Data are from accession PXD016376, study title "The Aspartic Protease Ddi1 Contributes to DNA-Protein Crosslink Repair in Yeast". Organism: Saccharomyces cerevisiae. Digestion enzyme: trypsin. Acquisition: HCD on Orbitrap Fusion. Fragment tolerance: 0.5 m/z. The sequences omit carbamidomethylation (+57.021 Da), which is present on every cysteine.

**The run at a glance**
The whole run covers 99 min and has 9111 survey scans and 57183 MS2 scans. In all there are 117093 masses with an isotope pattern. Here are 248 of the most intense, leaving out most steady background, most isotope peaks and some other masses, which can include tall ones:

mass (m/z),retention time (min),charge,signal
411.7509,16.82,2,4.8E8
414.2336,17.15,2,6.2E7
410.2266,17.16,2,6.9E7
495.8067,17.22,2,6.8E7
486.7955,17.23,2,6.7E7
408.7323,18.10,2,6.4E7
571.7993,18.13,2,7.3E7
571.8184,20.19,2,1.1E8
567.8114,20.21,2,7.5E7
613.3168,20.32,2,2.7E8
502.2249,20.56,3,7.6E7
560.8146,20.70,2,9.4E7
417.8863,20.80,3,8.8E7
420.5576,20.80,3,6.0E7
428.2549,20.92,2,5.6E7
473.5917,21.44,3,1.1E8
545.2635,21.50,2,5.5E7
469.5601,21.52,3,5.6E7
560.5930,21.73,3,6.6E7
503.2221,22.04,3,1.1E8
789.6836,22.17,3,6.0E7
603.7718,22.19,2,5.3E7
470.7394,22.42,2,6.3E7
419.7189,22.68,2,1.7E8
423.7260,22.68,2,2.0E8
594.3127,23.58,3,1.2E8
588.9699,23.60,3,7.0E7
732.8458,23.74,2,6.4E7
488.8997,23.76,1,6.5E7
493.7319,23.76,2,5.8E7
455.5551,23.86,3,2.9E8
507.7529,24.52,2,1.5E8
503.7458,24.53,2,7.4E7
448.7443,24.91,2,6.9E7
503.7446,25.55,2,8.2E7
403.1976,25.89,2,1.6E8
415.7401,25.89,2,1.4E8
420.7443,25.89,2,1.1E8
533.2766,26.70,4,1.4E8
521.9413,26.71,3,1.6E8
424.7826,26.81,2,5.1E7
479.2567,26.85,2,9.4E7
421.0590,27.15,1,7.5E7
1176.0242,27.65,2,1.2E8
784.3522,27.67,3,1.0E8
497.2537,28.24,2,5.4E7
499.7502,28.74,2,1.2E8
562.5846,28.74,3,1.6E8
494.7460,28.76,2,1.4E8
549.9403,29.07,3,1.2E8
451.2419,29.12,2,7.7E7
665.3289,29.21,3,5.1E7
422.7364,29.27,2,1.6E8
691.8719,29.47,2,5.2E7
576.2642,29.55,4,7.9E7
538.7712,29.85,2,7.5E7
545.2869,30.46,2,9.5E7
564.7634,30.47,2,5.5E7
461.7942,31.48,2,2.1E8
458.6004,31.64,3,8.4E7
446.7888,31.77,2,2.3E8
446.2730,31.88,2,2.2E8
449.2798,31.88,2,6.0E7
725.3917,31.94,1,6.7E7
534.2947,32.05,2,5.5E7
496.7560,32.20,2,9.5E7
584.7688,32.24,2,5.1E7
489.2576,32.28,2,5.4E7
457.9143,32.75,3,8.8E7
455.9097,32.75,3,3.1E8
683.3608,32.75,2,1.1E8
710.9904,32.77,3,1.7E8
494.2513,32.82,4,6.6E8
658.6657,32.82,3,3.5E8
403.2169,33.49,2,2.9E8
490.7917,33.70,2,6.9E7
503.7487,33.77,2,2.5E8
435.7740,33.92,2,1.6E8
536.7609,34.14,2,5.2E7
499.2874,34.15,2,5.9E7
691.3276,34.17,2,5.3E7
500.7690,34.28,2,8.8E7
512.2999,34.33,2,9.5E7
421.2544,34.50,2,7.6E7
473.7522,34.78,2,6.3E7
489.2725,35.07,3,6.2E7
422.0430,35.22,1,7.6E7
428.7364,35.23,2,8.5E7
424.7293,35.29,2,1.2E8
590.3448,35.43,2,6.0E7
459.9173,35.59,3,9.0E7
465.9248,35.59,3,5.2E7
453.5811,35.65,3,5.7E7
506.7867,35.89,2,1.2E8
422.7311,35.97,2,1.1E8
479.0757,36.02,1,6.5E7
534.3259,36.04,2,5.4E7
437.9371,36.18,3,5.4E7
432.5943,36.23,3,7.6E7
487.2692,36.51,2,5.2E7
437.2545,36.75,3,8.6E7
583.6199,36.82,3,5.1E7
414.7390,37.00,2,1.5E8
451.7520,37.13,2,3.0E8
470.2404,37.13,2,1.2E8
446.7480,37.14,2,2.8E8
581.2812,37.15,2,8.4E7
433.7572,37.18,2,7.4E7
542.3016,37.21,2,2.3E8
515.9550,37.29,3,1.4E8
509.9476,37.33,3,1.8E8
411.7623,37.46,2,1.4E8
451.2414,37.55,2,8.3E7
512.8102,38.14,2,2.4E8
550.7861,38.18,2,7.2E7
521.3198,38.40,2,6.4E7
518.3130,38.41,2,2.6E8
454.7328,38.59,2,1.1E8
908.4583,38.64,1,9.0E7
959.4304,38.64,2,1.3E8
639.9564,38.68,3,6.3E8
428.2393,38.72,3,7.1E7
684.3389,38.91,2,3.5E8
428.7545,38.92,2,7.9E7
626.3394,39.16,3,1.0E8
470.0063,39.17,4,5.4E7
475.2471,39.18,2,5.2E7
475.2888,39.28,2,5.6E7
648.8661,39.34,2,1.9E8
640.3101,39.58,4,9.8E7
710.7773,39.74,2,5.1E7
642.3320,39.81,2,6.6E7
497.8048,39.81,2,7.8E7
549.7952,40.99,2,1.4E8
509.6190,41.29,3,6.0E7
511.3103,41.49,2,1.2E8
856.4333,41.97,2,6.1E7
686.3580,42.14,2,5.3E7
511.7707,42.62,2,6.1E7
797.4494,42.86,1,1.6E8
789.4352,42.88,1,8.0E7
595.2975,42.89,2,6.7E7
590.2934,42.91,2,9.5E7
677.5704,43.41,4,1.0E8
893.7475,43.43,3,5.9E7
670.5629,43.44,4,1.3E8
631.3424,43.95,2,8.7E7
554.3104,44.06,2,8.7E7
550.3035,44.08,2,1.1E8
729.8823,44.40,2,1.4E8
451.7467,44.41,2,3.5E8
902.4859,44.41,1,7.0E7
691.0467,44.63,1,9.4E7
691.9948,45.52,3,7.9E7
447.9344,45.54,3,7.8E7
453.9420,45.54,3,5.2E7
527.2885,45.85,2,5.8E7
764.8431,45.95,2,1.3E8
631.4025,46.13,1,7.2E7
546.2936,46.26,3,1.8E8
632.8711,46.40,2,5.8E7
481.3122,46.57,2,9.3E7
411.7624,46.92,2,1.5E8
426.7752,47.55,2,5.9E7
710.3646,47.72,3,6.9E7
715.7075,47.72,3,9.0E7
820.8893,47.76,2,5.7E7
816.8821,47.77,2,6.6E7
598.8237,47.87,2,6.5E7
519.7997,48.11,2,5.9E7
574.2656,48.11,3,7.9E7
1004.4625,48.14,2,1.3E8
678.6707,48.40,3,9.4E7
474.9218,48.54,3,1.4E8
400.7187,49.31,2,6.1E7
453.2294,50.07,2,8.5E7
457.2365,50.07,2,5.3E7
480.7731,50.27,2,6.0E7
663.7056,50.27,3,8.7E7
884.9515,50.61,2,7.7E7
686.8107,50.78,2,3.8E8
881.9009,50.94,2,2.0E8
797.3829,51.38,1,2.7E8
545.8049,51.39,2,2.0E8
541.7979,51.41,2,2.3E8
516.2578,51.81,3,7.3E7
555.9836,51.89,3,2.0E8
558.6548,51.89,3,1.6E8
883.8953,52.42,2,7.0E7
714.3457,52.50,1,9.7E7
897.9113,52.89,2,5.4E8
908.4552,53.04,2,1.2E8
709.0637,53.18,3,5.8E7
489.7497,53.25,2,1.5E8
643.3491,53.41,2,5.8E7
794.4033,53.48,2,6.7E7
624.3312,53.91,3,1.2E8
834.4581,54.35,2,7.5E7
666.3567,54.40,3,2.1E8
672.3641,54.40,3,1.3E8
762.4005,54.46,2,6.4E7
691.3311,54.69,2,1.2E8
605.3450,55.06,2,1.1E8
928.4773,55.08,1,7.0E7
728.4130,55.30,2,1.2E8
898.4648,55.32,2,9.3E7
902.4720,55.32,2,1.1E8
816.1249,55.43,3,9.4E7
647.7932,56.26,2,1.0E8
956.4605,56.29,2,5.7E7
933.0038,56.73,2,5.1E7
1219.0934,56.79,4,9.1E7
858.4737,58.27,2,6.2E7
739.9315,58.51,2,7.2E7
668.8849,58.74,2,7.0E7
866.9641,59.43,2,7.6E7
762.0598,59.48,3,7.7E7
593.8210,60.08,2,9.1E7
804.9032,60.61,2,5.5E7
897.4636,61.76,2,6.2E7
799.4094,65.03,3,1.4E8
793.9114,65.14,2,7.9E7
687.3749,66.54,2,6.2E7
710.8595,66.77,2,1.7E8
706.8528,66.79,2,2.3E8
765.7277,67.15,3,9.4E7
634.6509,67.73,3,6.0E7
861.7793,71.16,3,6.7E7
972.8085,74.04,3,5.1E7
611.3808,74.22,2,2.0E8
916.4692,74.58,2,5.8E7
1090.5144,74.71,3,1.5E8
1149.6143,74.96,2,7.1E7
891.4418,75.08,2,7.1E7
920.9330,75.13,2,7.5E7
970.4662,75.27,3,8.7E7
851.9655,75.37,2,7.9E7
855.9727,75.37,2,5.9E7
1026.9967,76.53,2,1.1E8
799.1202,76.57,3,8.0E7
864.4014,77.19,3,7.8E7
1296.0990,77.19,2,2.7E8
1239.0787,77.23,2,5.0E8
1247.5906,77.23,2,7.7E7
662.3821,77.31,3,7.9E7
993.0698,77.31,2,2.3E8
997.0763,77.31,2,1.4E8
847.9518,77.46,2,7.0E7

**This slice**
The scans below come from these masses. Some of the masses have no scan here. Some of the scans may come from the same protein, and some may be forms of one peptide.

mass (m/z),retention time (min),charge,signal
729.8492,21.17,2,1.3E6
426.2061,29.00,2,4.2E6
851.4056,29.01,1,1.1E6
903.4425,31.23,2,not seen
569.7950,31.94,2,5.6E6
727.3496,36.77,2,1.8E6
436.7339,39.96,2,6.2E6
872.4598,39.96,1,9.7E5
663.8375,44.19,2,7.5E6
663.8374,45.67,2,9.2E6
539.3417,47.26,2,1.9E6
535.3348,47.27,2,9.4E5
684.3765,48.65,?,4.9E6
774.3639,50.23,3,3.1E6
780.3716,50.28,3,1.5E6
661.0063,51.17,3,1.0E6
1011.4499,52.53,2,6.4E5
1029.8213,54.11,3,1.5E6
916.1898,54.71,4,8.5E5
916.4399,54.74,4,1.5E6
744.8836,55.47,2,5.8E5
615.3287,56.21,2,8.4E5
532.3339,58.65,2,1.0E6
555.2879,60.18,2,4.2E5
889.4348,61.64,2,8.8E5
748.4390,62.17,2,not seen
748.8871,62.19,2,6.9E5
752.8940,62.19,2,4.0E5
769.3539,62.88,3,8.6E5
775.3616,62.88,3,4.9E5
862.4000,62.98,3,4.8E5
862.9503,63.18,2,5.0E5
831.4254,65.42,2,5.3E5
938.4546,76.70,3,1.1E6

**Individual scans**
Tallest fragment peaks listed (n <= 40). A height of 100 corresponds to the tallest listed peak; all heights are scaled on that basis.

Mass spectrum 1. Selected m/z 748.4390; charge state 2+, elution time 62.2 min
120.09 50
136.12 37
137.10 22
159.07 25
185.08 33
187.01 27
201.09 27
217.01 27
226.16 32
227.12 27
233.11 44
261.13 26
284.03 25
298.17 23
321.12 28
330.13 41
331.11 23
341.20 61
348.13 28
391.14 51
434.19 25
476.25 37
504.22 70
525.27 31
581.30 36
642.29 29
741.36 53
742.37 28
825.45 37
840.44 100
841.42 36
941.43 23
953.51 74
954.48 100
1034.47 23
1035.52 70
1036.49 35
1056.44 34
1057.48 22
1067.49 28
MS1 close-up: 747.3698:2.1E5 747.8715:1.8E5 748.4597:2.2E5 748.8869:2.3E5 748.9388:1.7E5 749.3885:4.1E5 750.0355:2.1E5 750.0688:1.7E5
Suggested sequence: AGLTSILVVTDVAAR(+10) - 90%
Interpreted peaks: 840.44 is y8; 953.51 is y9; 741.36 is y7; 841.42 is y8 isotope; 185.08 is y1; 525.27 is b6-H2O; 642.29 is y6; 742.37 is y7 isotope

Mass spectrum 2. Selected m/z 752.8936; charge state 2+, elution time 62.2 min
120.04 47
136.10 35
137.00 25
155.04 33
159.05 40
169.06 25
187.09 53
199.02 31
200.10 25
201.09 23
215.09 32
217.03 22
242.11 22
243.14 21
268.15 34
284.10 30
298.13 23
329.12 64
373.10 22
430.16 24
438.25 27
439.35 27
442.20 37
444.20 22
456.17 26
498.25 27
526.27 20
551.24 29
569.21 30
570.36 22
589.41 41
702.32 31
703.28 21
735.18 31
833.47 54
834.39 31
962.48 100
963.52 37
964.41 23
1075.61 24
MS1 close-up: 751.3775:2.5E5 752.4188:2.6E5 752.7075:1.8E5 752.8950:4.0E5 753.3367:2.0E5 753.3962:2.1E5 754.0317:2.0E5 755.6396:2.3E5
Suggested sequence: VSENLEMLFLSSK(+8) - 99%
Interpreted peaks: 962.48 is y8; 329.12 is y3; 833.47 is y7; 187.09 is b2; 120.04 is imm. F; 589.41 is y5; 159.05 is a2; 963.52 is y8 isotope; 442.20 is y4; 155.04 is y1; 834.39 is y7 isotope; 702.32 is y6; 169.06 is b2-H2O; 1075.61 is y9; 430.16 is b4; 298.13 is b3-H2O; 242.11 is y2; 526.27 is b5-NH3

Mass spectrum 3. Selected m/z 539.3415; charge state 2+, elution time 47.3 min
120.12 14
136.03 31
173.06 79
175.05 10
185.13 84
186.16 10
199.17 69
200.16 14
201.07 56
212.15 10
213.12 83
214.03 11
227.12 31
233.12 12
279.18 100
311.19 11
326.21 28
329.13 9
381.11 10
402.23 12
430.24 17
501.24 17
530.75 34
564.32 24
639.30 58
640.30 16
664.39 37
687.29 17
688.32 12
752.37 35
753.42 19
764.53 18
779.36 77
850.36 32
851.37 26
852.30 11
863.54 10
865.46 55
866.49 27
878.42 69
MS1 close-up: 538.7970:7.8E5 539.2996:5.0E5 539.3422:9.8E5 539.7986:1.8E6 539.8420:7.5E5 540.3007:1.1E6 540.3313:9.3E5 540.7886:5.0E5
Suggested sequence: LVLLGEAAVGK(+8) - 99%
Interpreted peaks: 185.13 is a2; 213.12 is b2; 639.30 is y7; 865.46 is y9; 752.37 is y8; 530.75 is parent-H2O++; 227.12 is y5++; 326.21 is b3; 866.49 is b9; 564.32 is y6-H2O; 753.42 is y8 isotope; 640.30 is y7 isotope; 311.19 is y3; 212.15 is y2

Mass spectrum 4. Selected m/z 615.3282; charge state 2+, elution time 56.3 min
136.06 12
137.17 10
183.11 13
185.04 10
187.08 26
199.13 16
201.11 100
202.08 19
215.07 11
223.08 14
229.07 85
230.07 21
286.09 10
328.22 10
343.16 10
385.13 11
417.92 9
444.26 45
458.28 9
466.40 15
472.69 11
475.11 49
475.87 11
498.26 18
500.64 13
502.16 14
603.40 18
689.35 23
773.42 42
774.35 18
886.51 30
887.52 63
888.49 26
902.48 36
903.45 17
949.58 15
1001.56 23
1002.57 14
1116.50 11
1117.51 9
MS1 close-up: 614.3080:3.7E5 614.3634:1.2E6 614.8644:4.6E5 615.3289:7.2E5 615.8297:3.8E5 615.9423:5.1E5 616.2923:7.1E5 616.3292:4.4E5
Suggested sequence: LDVEGLGDLYK(+8) - 99%
Interpreted peaks: 201.11 is a2; 229.07 is b2; 773.42 is y7; 902.48 is y8; 1001.56 is y9; 603.40 is y5; 774.35 is y7 isotope; 903.45 is y8 isotope; 1002.57 is y9 isotope; 136.06 is imm. Y; 1116.50 is y10; 328.22 is b3; 1117.51 is y10 isotope

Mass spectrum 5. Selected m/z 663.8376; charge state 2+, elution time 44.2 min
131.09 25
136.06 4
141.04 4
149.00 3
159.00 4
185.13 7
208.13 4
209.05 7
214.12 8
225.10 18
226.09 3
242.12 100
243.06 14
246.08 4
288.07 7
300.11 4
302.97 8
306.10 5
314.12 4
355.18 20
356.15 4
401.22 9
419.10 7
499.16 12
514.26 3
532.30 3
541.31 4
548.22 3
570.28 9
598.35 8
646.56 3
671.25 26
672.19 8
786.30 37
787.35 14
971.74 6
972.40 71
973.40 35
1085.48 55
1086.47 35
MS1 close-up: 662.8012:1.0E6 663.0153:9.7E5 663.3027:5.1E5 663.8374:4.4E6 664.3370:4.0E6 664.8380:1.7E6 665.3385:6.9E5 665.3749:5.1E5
Suggested sequence: LQLWDTAGQER(+10) - 60%; or LQIWDTAGQER(+10) - 35%
The sequence fits with Ile and with Leu.
Interpreted peaks for the first candidate: 242.12 is b2; 972.40 is y8; 1085.48 is y9; 786.30 is y7; 1086.47 is y9 isotope; 973.40 is y8 isotope; 671.25 is y6; 355.18 is b3; 225.10 is b2-NH3; 787.35 is y7 isotope; 499.16 is y4; 570.28 is y5; 672.19 is y6 isotope; 598.35 is y10-H2O++; 214.12 is a2; 185.13 is y1; 314.12 is y2; 159.00 is imm. W; 356.15 is b3 isotope; 541.31 is b4

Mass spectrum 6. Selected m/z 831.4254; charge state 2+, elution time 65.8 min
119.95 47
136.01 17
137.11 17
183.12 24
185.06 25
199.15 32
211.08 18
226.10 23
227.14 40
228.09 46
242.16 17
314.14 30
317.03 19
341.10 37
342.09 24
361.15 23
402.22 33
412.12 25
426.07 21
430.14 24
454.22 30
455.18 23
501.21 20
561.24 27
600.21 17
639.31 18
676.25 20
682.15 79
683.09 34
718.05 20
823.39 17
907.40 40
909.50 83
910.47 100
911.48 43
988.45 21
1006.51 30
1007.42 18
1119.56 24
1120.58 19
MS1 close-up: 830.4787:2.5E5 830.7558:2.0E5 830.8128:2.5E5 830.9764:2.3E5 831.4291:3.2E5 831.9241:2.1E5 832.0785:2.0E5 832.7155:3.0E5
Suggested sequence: GAMGIILVYDVTDER(+10) - 99%
Interpreted peaks: 907.40 is y7; 402.22 is a5; 314.14 is y2; 1006.51 is y8; 454.22 is y7++; 185.06 is y1; 412.12 is y3-NH3 or b5-H2O; 1119.56 is y9; 430.14 is b5; 988.45 is y8-H2O; 1120.58 is y9 isotope; 317.03 is b4; 1007.42 is y8 isotope; 242.16 is b3-H2O; 136.01 is imm. Y; 823.39 is parent-NH3++

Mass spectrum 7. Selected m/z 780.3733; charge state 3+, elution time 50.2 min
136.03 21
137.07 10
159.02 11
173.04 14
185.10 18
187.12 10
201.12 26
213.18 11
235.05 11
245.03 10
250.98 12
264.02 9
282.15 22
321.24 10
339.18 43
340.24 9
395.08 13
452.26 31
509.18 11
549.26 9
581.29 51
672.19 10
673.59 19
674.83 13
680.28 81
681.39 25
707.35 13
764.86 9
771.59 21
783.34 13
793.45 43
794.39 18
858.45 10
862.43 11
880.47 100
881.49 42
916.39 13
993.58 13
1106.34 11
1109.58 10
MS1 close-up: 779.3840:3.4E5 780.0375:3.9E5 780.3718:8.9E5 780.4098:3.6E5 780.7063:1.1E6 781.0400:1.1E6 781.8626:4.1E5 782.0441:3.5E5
Suggested sequence: NK(+8)EEYEDGEEDISLVEIGPR(+10) - 99%
Interpreted peaks: 880.47 is y8; 680.28 is y6; 581.29 is y5; 339.18 is y3; 793.45 is y7; 881.49 is y8 isotope; 452.26 is y4; 681.39 is y6 isotope; 282.15 is y2; 136.03 is imm. Y; 673.59 is b11++; 185.10 is y1; 794.39 is y7 isotope; 916.39 is b7; 993.58 is y9; 783.34 is b6-H2O; 250.98 is b2; 509.18 is b4; 862.43 is y8-H2O; 321.24 is y3-H2O; 672.19 is b5; 764.86 is b13-H2O++

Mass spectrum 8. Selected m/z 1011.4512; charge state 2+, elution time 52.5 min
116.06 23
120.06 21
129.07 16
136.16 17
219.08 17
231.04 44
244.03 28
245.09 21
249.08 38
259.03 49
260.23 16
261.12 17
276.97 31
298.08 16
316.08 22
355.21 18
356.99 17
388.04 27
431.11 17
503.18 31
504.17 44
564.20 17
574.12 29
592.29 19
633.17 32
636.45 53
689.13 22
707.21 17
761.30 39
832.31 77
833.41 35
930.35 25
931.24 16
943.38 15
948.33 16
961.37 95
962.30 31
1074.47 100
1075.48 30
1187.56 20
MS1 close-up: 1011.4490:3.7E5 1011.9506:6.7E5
Suggested sequence: EFEDADQLLEAQENENK - 99%
Interpreted peaks: 1074.47 is y9; 961.37 is y8; 832.31 is y7; 259.03 is b2-H2O; 504.17 is y4; 761.30 is y6; 249.08 is a2; 833.41 is y7 isotope; 633.17 is y5; 962.30 is y8 isotope; 503.18 is b4-H2O; 276.97 is b2; 1075.48 is y9 isotope; 574.12 is b5-H2O; 244.03 is y2-NH3; 388.04 is b3-H2O; 930.35 is b8-H2O; 689.13 is b6-H2O; 120.06 is imm. F; 1187.56 is y10; 592.29 is b5; 261.12 is y2; 564.20 is a5; 707.21 is b6; 129.07 is y1-H2O; 931.24 is b8-H2O isotope; 948.33 is b8; 943.38 is y8-H2O

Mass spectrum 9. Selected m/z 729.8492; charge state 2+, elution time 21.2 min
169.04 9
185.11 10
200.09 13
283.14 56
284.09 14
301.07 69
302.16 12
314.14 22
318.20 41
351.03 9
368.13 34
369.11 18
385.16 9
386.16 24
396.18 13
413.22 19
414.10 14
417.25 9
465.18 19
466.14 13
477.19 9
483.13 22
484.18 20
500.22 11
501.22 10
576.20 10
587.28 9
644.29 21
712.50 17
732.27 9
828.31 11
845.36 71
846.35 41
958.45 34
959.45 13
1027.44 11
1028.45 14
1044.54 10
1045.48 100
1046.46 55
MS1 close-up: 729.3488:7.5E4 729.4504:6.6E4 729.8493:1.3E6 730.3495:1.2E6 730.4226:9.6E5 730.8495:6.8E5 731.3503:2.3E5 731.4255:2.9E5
Suggested sequence: EGNISINSGSGNSSK(+8) - 98%
Interpreted peaks: 1045.48 is y11; 845.36 is y9; 301.07 is b3; 283.14 is b3-H2O; 1046.46 is y11 isotope; 846.35 is y9 isotope; 958.45 is y10; 386.16 is a4; 483.13 is b5-H2O or y5-NH3; 644.29 is y7; 1028.45 is y11-NH3; 396.18 is b4-H2O; 959.45 is b10; 1027.44 is y11-H2O; 500.22 is y5; 828.31 is y9-NH3; 501.22 is b5; 169.04 is b2-H2O; 587.28 is y6

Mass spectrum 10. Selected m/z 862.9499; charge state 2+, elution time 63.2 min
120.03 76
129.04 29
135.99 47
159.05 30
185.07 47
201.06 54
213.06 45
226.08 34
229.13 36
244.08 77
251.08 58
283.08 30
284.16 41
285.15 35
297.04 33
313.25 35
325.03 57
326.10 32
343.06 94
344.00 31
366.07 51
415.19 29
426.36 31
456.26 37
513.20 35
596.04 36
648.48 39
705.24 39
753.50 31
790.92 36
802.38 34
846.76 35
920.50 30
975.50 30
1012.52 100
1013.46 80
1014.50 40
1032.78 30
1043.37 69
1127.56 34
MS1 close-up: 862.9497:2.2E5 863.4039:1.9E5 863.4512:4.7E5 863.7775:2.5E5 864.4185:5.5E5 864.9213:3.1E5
Suggested sequence: ENVLAADPLSNDALFK(+8) - 90%
Interpreted peaks: 1012.52 is y9; 343.06 is b3; 1013.46 is y9 isotope; 244.08 is b2; 120.03 is imm. F; 284.16 is y2-H2O; 456.26 is b4; 226.08 is b2-H2O; 1127.56 is y10; 802.38 is y7; 415.19 is y3

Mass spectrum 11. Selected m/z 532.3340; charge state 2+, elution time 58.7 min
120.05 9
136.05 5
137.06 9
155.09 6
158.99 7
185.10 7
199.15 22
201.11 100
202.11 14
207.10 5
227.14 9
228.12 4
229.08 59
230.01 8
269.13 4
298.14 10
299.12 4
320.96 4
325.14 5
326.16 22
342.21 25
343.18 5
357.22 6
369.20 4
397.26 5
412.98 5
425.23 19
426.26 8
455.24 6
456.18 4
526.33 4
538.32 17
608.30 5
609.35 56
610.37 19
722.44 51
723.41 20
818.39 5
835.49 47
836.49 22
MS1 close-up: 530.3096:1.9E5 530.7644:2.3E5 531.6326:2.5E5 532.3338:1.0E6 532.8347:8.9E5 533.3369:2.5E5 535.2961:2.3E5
Suggested sequence: DIIIALVGNK(+8) - 99%
Interpreted peaks: 201.11 is a2; 229.08 is b2; 609.35 is y6; 722.44 is y7; 835.49 is y8; 342.21 is b3; 326.16 is y3; 836.49 is y8 isotope; 723.41 is y7 isotope; 610.37 is y6 isotope; 425.23 is y4; 538.32 is y5; 137.06 is y1-H2O; 455.24 is b4; 155.09 is y1; 325.14 is b3-NH3; 269.13 is y2; 526.33 is b5

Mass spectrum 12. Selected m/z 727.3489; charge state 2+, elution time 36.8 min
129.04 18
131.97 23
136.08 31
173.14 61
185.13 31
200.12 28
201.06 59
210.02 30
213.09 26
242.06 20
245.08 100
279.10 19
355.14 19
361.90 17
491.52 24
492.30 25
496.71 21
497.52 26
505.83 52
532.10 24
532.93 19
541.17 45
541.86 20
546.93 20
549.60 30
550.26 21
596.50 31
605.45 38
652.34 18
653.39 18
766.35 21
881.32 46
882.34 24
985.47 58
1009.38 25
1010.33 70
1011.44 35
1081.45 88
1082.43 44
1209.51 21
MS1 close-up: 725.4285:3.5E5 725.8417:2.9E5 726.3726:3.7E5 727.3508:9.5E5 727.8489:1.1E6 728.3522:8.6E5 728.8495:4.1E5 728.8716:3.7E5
Suggested sequence: TVNEHANDEAQLL - 99%
Interpreted peaks: 245.08 is y2; 1081.45 is b10; 1010.33 is y9 or b9; 173.14 is a2; 201.06 is b2; 505.83 is y9++ or b9++; 881.32 is b8; 541.17 is b10++; 1082.43 is b10 isotope; 605.45 is b11++; 882.34 is b8 isotope; 131.97 is y1; 1209.51 is b11; 766.35 is b7; 496.71 is y9-H2O++ or b9-H2O++; 355.14 is y3-H2O; 652.34 is b6

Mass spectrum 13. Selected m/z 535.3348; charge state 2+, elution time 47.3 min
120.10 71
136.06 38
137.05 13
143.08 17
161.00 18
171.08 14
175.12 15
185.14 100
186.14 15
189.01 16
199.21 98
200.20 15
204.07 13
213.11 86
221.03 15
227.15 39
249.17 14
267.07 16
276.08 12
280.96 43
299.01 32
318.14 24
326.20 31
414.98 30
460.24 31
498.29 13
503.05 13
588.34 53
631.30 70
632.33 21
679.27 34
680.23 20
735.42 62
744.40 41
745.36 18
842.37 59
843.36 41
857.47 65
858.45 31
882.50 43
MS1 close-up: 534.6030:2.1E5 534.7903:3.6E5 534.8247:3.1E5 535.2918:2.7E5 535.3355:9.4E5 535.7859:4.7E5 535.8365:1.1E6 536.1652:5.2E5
Against scan 3, this peptide measures about 8.01 Da lighter. Recurring here: scan 3's b2 and b3. Moved by the same mass: that scan's y2 to 204.07, y7 to 631.30, y8 to 744.40, y9 to 857.47.
Suggested sequence: LVLLGEAAVGK - 90%
Interpreted peaks: 185.14 is a2; 213.11 is b2; 631.30 is y7; 857.47 is y9; 744.40 is y8; 858.45 is y9 isotope; 326.20 is b3; 632.33 is y7 isotope; 745.36 is y8 isotope; 204.07 is y2

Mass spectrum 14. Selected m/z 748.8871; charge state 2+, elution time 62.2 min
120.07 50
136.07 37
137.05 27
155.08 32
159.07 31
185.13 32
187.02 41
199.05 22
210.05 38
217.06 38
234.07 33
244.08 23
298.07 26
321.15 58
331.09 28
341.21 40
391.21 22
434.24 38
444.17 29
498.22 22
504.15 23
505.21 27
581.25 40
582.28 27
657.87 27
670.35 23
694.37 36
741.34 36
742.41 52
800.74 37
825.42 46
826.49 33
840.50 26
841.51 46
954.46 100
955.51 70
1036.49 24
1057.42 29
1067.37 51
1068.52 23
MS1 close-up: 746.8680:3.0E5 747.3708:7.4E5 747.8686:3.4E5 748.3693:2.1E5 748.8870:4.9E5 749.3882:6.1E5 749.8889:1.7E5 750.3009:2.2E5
Against scan 2, the neutral mass is about 8.01 Da lighter. The peaks in common include scan 2's b2. Shifted by that mass: that scan's y2 to 234.07, y3 to 321.15, y4 to 434.24, y5 to 581.25, y6 to 694.37.
Suggested sequence: VSENLEMLFLSSK - 99%
Interpreted peaks: 954.46 is y8; 955.51 is y8 isotope; 321.15 is y3; 1067.37 is y9; 120.07 is imm. F; 825.42 is y7; 187.02 is b2; 581.25 is y5; 434.24 is y4; 694.37 is y6; 234.07 is y2; 159.07 is a2; 298.07 is b3-H2O; 1068.52 is y9 isotope

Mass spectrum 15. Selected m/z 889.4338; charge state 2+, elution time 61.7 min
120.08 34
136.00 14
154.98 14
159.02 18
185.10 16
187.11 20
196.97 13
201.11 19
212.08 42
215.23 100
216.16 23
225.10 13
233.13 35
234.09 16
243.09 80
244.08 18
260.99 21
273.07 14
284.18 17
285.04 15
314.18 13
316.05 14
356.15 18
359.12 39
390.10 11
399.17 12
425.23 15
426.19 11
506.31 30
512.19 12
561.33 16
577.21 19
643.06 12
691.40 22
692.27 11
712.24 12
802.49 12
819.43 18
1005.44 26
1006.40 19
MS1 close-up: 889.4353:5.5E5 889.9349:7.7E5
Suggested sequence: EIISSGWDAQNAFFGK(+8) - 99%
Interpreted peaks: 215.23 is a2; 243.09 is b2; 212.08 is y2; 359.12 is y3; 120.08 is imm. F; 506.31 is y4; 1005.44 is y9; 691.40 is y6; 577.21 is y5; 1006.40 is y9 isotope; 159.02 is imm. W; 356.15 is b3; 819.43 is y7; 425.23 is b4-H2O; 154.98 is y1; 225.10 is b2-H2O; 512.19 is b5-H2O; 692.27 is y6 isotope

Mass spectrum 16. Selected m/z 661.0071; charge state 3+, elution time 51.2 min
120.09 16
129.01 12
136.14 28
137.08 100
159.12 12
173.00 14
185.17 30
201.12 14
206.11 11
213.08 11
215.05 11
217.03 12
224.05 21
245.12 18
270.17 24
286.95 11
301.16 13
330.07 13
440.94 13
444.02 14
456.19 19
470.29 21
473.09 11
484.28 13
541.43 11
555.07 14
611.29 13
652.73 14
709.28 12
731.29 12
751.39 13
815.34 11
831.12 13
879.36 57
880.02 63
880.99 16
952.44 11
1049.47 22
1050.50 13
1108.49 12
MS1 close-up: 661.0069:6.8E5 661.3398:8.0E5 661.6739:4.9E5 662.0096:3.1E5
Suggested sequence: SK(+8)PFIDHVMSFSIVDDK(+8) - 90%
Interpreted peaks: 137.08 is y1-H2O; 879.36 is y15++; 270.17 is y2; 1049.47 is y9; 224.05 is b2; 120.09 is imm. F; 484.28 is y4; 831.12 is y14++; 1050.50 is y9 isotope; 206.11 is b2-H2O; 815.34 is b7-H2O

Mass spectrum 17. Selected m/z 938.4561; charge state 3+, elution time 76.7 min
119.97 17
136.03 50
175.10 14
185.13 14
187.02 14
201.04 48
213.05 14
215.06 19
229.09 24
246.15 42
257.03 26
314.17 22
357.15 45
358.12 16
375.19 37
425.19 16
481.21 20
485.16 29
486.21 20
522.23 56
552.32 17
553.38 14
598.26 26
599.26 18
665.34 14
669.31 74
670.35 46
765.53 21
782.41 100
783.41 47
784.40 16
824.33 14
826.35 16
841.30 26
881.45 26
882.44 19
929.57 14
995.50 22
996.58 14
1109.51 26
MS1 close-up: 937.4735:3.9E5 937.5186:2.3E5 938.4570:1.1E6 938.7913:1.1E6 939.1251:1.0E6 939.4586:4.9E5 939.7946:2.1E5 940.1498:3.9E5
Suggested sequence: DLQQLNEIAELYNCNNVLFFEAR - 99%
Interpreted peaks: 782.41 is y6; 669.31 is y5; 522.23 is y4; 136.03 is imm. Y; 201.04 is a2; 783.41 is y6 isotope; 357.15 is b3; 246.15 is y2; 375.19 is y3; 485.16 is b4; 841.30 is b7; 1109.51 is y9; 598.26 is b5; 881.45 is y7; 229.09 is b2; 995.50 is y8; 882.44 is y7 isotope; 119.97 is imm. F; 824.33 is b7-NH3; 996.58 is y8 isotope; 175.10 is y1

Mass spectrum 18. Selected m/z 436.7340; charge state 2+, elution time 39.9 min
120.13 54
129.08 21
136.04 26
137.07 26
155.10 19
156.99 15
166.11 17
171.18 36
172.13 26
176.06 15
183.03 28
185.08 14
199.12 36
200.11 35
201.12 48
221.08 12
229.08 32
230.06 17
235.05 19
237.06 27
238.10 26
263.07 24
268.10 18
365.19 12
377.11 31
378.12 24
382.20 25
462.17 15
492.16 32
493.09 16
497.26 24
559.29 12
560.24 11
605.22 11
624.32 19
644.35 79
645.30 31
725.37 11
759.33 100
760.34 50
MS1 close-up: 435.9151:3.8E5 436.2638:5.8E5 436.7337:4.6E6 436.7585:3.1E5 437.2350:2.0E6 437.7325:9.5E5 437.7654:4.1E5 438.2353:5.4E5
Suggested sequence: IDFDNIK(+8) - 99%
Interpreted peaks: 759.33 is y6; 644.35 is y5; 120.13 is imm. F; 760.34 is y6 isotope; 201.12 is a2; 229.08 is b2; 645.30 is y5 isotope; 137.07 is y1-H2O; 382.20 is y3; 497.26 is y4; 155.10 is y1; 268.10 is y2; 365.19 is y3-NH3; 605.22 is b5

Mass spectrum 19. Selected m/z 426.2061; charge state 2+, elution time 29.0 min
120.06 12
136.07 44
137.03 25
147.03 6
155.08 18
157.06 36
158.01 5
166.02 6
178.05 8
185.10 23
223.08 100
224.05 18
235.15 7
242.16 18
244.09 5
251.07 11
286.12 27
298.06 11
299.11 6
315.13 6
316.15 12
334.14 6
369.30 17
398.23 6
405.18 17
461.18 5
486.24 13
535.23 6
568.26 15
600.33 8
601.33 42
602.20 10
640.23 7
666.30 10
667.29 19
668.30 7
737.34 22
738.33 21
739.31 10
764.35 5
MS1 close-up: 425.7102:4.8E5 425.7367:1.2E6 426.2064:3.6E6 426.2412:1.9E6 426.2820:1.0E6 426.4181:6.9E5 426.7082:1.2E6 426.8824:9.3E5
Suggested sequence: SYDSIMK(+8) - 99%
Interpreted peaks: 223.08 is a2; 136.07 is imm. Y; 601.33 is y5; 286.12 is y2; 155.08 is y1; 486.24 is y4; 251.07 is b2; 602.20 is y5 isotope; 244.09 is y4++; 764.35 is y6

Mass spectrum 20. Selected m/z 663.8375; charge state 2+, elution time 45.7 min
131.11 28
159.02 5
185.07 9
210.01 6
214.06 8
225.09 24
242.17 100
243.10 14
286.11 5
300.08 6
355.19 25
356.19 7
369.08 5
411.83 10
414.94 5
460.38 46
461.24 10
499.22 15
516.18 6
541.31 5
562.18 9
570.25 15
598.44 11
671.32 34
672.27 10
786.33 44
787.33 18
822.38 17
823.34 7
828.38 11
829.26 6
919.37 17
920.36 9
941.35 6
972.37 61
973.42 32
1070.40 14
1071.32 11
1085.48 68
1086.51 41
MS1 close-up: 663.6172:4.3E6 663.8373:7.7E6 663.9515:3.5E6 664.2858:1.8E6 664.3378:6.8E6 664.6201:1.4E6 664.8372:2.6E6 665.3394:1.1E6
Suggested sequence: LQLWDTAGQER(+10) - 60%; or LQIWDTAGQER(+10) - 35%
The sequence fits with Ile and with Leu.
Interpreted peaks for the first candidate: 242.17 is b2; 1085.48 is y9; 972.37 is y8; 786.33 is y7; 1086.51 is y9 isotope; 671.32 is y6; 973.42 is y8 isotope; 355.19 is b3; 225.09 is b2-NH3; 787.33 is y7 isotope; 570.25 is y5; 499.22 is y4; 828.38 is b7; 598.44 is y10-H2O++; 672.27 is y6 isotope; 185.07 is y1; 214.06 is a2; 356.19 is b3 isotope; 829.26 is b7 isotope; 159.02 is imm. W; 286.11 is y5++; 541.31 is b4

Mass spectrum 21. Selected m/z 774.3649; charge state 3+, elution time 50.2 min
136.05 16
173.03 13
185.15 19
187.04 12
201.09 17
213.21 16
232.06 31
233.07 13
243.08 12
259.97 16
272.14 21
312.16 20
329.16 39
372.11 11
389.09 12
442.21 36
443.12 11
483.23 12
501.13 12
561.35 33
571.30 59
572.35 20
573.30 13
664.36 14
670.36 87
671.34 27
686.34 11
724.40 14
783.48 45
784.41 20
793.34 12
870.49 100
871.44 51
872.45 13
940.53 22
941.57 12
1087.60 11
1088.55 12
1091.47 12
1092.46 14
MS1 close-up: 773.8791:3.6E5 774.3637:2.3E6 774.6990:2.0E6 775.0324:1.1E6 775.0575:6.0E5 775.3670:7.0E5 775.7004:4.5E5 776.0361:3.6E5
Suggested sequence: NKEEYEDGEEDISLVEIGPR - 99%
Interpreted peaks: 870.49 is y8; 670.36 is y6; 571.30 is y5; 871.44 is y8 isotope; 783.48 is y7; 329.16 is y3; 442.21 is y4; 671.34 is y6 isotope; 940.53 is b16++; 272.14 is y2; 784.41 is y7 isotope; 572.35 is y5 isotope; 312.16 is y3-NH3; 136.05 is imm. Y; 664.36 is b5; 243.08 is b2; 793.34 is b6; 501.13 is b4; 187.04 is b3++; 483.23 is b4-H2O or b8++; 443.12 is y4 isotope; 372.11 is b3

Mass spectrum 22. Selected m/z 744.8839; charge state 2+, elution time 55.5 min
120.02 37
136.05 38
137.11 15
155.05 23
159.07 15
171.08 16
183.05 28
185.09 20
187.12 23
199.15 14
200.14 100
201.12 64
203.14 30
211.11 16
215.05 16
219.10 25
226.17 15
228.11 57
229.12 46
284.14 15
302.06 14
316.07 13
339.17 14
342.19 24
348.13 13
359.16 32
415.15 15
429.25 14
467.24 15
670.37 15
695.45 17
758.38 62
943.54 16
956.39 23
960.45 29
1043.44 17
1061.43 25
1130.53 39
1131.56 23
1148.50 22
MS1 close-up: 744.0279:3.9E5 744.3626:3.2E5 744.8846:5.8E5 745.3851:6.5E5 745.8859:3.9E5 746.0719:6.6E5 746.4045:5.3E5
Suggested sequence: NLMSSNFDLQLAK(+8) - 99%
Interpreted peaks: 200.14 is a2; 228.11 is b2; 1130.53 is y10; 120.02 is imm. F; 359.16 is b3; 342.19 is b3-NH3; 956.39 is y8; 155.05 is y1; 1131.56 is y10 isotope; 1043.44 is y9; 695.45 is y6; 211.11 is b2-NH3; 467.24 is y4; 226.17 is y2; 429.25 is b4-NH3; 339.17 is y3; 348.13 is y6++

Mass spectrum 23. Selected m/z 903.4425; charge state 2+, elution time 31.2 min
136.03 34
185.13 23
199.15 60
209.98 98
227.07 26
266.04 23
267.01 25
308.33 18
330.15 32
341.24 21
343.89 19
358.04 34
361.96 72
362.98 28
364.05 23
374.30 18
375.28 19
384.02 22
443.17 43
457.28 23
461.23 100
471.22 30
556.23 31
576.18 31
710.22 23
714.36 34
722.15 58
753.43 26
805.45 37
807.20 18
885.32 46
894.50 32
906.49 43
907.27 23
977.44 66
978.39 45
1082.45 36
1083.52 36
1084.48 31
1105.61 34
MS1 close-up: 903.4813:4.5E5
Suggested sequence: LIEDETQATTNNTVEK - 90%
Interpreted peaks: 977.44 is y9; 199.15 is a2; 978.39 is y9 isotope; 906.49 is y8; 805.45 is y7; 1105.61 is y10; 894.50 is parent-H2O++; 471.22 is b4; 227.07 is b2; 375.28 is y3

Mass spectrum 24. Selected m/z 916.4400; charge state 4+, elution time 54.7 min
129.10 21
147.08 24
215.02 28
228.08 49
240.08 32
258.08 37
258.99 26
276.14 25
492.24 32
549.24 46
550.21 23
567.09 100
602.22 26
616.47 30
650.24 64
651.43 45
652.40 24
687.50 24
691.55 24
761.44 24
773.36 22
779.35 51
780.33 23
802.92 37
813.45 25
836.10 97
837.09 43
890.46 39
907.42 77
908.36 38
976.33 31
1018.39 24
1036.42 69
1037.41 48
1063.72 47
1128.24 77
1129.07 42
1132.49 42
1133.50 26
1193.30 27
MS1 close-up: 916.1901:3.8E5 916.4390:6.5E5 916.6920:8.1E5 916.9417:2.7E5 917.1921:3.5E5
Suggested sequence: VFGDRELTVDVAVIRPENDEEEIEQETGSEEK with an M+1 precursor - 90%
Interpreted peaks: 567.09 is b10++; 836.10 is b15++; 1128.24 is b20++; 907.42 is y8; 1036.42 is y9; 650.24 is y6; 779.35 is y7; 1037.41 is y9 isotope; 1063.72 is b19++; 549.24 is y5; 1132.49 is b10; 908.36 is y8 isotope; 492.24 is y4; 616.47 is b11++; 1133.50 is b10 isotope; 276.14 is y2; 147.08 is y1; 1018.39 is y9-H2O; 780.33 is y7 isotope; 129.10 is y1-H2O

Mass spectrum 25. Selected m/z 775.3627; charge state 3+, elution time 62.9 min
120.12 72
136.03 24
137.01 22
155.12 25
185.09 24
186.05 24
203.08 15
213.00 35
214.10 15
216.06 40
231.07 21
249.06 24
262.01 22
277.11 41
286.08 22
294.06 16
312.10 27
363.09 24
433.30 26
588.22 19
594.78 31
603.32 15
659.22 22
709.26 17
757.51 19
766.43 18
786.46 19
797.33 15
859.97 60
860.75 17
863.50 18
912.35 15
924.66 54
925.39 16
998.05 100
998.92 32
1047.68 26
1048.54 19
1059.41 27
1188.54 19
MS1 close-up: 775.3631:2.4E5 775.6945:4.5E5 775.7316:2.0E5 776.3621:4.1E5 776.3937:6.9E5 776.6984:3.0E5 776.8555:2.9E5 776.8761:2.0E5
Suggested sequence: ETVFEFTR(+10)NPDDEMAVFMK(+8) - 99%
Interpreted peaks: 998.05 is y16++; 120.12 is imm. F; 859.97 is y14++; 924.66 is y15++; 213.00 is b2-H2O; 312.10 is b3-H2O; 1047.68 is y17++; 433.30 is y3; 155.12 is y1; 286.08 is y2; 231.07 is b2; 786.46 is y13++; 588.22 is b5-H2O; 863.50 is y7; 203.08 is a2; 603.32 is y5

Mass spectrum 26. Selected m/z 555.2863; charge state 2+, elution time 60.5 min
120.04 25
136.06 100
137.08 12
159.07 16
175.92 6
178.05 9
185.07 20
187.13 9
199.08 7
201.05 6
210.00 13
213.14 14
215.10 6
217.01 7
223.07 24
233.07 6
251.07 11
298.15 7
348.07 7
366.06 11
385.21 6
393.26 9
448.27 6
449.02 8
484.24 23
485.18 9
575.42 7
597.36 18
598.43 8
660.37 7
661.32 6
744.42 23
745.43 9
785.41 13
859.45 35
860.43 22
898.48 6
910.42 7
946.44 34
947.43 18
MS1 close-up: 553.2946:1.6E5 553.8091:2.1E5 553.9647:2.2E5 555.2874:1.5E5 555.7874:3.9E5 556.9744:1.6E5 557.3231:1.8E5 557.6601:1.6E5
Suggested sequence: YSDFLWLR(+10) - 99%
Interpreted peaks: 859.45 is y6; 946.44 is y7; 120.04 is imm. F; 223.07 is a2; 744.42 is y5; 484.24 is y3; 860.43 is y6 isotope; 185.07 is y1; 947.43 is y7 isotope; 597.36 is y4; 159.07 is imm. W; 251.07 is b2; 366.06 is b3; 485.18 is y3 isotope; 745.43 is y5 isotope; 598.43 is y4 isotope; 298.15 is y2; 348.07 is b3-H2O; 233.07 is b2-H2O

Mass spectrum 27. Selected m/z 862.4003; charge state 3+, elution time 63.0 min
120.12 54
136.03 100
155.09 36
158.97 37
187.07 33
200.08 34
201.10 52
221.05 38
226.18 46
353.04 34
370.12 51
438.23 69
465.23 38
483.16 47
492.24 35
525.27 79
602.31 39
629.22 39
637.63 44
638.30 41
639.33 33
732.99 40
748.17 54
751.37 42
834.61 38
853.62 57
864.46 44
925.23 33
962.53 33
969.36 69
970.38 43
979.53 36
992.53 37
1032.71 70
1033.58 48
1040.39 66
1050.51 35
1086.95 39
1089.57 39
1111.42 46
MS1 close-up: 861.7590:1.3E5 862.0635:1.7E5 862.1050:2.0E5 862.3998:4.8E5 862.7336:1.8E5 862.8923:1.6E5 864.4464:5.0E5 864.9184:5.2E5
Suggested sequence: QLQITN(deam)GFANDAAQAAYDLNSDDK with an M+1 precursor - 40%; or QLQITNGFAN(deam)DAAQAAYDLNSDDK with an M+1 precursor - 5%
Interpreted peaks for the first candidate: 136.03 is imm. Y; 969.36 is y8; 1040.39 is y9; 120.12 is imm. F; 370.12 is b3; 483.16 is b4; 1111.42 is y10; 637.63 is b12++; 970.38 is y8 isotope; 465.23 is b4-H2O

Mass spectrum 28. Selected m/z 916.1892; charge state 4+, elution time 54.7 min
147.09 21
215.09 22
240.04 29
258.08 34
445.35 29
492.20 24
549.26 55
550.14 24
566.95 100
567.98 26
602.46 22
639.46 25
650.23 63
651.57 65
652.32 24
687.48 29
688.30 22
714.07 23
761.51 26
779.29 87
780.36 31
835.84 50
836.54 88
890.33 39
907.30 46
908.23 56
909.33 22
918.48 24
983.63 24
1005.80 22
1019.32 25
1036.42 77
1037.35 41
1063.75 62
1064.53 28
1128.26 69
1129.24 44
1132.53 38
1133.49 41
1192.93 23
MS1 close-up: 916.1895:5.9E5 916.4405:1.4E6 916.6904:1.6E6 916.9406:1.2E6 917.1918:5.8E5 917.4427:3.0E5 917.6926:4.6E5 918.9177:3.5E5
Suggested sequence: VFGDRELTVDVAVIRPENDEEEIEQETGSEEK - 99%
Interpreted peaks: 566.95 is b10++; 779.29 is y7; 1036.42 is y9; 1128.26 is b20++; 650.23 is y6; 1063.75 is b19++; 549.26 is y5; 835.84 is b15++; 907.30 is y8; 1037.35 is y9 isotope; 1132.53 is b10; 258.08 is y2-H2O; 780.36 is y7 isotope; 1019.32 is y9-NH3; 550.14 is y5 isotope; 652.32 is b12++; 918.48 is b8; 492.20 is y4; 1192.93 is b21++; 1005.80 is b18++; 147.09 is y1

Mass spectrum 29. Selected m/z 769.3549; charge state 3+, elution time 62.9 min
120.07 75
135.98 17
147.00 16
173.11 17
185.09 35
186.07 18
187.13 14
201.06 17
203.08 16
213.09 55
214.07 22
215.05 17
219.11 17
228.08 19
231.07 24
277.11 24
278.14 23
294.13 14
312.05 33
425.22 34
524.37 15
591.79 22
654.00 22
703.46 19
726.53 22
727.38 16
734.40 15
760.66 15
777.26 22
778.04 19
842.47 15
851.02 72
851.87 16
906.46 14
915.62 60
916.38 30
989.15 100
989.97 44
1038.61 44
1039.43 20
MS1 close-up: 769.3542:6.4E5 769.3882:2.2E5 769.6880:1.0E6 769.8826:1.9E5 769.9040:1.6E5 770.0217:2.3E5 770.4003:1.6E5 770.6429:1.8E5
Relative to scan 25, the neutral mass is about 18.02 Da lighter. Shared peaks include scan 25's b2. Moved by the same mass, divided by the ion's charge: scan 25's y13++ to 777.26, y14++ to 851.02, y15++ to 915.62, y16++ to 989.15, y17++ to 1038.61.
Suggested sequence: ETVFEFTRNPDDEMAVFMK - 99%
Interpreted peaks: 989.15 is y16++; 120.07 is imm. F; 851.02 is y14++; 915.62 is y15++; 213.09 is b2-H2O or y3++; 1038.61 is y17++; 425.22 is y3; 312.05 is b3-H2O; 231.07 is b2; 777.26 is y13++; 591.79 is y10++; 203.08 is a2; 147.00 is y1; 524.37 is y4; 906.46 is y15-H2O++

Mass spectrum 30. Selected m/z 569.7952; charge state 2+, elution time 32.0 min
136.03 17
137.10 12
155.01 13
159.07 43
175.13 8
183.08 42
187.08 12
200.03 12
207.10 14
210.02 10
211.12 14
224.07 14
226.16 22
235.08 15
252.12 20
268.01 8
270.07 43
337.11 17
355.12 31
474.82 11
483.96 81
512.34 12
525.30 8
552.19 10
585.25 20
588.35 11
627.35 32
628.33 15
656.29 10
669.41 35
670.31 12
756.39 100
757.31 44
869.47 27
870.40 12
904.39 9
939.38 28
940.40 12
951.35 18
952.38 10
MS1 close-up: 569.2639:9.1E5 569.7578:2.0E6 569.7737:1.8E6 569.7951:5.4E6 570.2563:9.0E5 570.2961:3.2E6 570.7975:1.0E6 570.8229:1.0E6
Suggested sequence: DGPLSTNVEAK(+8) - 99%
Interpreted peaks: 756.39 is y7; 483.96 is y9++; 757.31 is y7 isotope; 270.07 is b3; 669.41 is y6; 355.12 is y3; 869.47 is y8; 226.16 is y2; 252.12 is b3-H2O; 337.11 is y3-H2O; 155.01 is b2-H2O; 670.31 is y6 isotope; 870.40 is y8 isotope; 512.34 is y10++

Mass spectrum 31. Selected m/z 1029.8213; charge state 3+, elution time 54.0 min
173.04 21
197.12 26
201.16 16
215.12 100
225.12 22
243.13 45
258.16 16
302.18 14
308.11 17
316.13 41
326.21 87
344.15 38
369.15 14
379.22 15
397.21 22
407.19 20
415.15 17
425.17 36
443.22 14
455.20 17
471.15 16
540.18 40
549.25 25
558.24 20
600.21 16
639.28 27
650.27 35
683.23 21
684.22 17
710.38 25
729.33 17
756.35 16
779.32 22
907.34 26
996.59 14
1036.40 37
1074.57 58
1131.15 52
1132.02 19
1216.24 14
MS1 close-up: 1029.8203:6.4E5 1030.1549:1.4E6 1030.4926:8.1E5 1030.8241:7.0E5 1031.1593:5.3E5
Compared with scan 28, this peptide measures about 574.29 Da lighter. Shared peaks include that scan's y5, y6, y7, y8 and y9. Shifted by that mass: that scan's b8 to 344.15 (b3 here), b10 to 558.24 (b5 here).
Suggested sequence: ELTVDVAVIRPENDEEEIEQETGSEEK - 99%
Interpreted peaks: 215.12 is a2; 1074.57 is y18++; 1131.15 is y19++; 243.13 is b2; 316.13 is a3; 344.15 is b3; 1036.40 is y9; 425.17 is b4-H2O; 650.27 is y6; 639.28 is b6-H2O; 907.34 is y8; 549.25 is y5; 225.12 is b2-H2O; 779.32 is y7; 558.24 is b5; 258.16 is y2-H2O; 996.59 is y17++; 443.22 is b4; 1216.24 is y21++

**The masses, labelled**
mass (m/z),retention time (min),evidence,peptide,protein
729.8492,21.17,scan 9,EGNISINSGSGNSSK(+8),SEC4
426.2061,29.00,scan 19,SYDSIMK(+8),SEC4
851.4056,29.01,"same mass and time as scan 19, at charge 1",SYDSIMK(+8),SEC4
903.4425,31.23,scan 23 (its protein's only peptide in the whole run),LIEDETQATTNNTVEK,MBP1 (rests on one peptide)
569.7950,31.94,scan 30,DGPLSTNVEAK(+8),POR1
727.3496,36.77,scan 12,TVNEHANDEAQLL,SEC4
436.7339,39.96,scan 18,IDFDNIK(+8),SBP1
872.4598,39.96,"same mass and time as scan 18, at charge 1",IDFDNIK(+8),SBP1
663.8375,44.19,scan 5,LQLWDTAGQER(+10) (I or L uncertain),SEC4 (or a close relative)
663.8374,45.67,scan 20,LQLWDTAGQER(+10) (I or L uncertain),SEC4 (or a close relative)
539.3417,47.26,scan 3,LVLLGEAAVGK(+8),VPS21
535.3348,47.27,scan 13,LVLLGEAAVGK,VPS21
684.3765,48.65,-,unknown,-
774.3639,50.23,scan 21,NKEEYEDGEEDISLVEIGPR,BRX1
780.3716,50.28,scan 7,NK(+8)EEYEDGEEDISLVEIGPR(+10),BRX1
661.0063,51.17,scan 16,SK(+8)PFIDHVMSFSIVDDK(+8),BRX1
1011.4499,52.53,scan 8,EFEDADQLLEAQENENK,DBP10
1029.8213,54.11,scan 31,ELTVDVAVIRPENDEEEIEQETGSEEK,SBP1
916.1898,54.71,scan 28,VFGDRELTVDVAVIRPENDEEEIEQETGSEEK,SBP1
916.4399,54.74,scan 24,VFGDRELTVDVAVIRPENDEEEIEQETGSEEK with an M+1 precursor,SBP1
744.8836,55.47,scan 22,NLMSSNFDLQLAK(+8),DBP10
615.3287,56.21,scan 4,LDVEGLGDLYK(+8),DBP10
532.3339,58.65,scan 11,DIIIALVGNK(+8),VPS21
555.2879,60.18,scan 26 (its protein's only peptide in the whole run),YSDFLWLR(+10),MVP1 (rests on one peptide)
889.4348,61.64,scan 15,EIISSGWDAQNAFFGK(+8),DBP10
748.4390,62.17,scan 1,AGLTSILVVTDVAAR(+10),DBP10
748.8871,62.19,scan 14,VSENLEMLFLSSK,DBP10
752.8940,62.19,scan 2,VSENLEMLFLSSK(+8),DBP10
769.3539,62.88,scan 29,ETVFEFTRNPDDEMAVFMK,DBP10
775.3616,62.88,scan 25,ETVFEFTR(+10)NPDDEMAVFMK(+8),DBP10
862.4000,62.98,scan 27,QLQITN(deam)GFANDAAQAAYDLNSDDK with an M+1 precursor (only a guess),"DBP10, if the peptide is right"
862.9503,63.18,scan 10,ENVLAADPLSNDALFK(+8),BRX1
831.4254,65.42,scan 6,GAMGIILVYDVTDER(+10),SEC4
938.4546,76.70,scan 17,DLQQLNEIAELYNCNNVLFFEAR,BRX1

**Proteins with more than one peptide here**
- Scans 1, 2, 4, 8, 14, 15, 22, 25 and 29: 7 peptides of ATP-dependent RNA helicase DBP10 (DBP10, Q12389). These scans cover residues 348-360, 480-494, 601-624, 651-666, 686-704 and 759-775 of its 995 residues. Scan 27 may belong here too.
- Scans 3, 11 and 13: 2 peptides of Vacuolar protein sorting-associated protein 21 (VPS21, P36017). These scans cover residues 10-20 and 112-121 of its 210 residues.
- Scans 5, 6, 9, 12, 19 and 20: 5 peptides of Ras-related protein SEC4 (SEC4, P07560). These scans cover residues 16-22, 71-81, 92-106, 117-129 and 197-211 of its 215 residues. 1 of the peptides could also come from a close relative.
- Scans 7, 10, 16, 17 and 21: 4 peptides of Ribosome biogenesis protein BRX1 (BRX1, Q08235). These scans cover residues 70-92, 169-185, 199-218 and 276-291 of its 291 residues.
- Scans 18, 24, 28 and 31: 3 peptides of Single-stranded nucleic acid-binding protein (SBP1, P10080). These scans cover residues 93-99 and 261-292 of its 294 residues.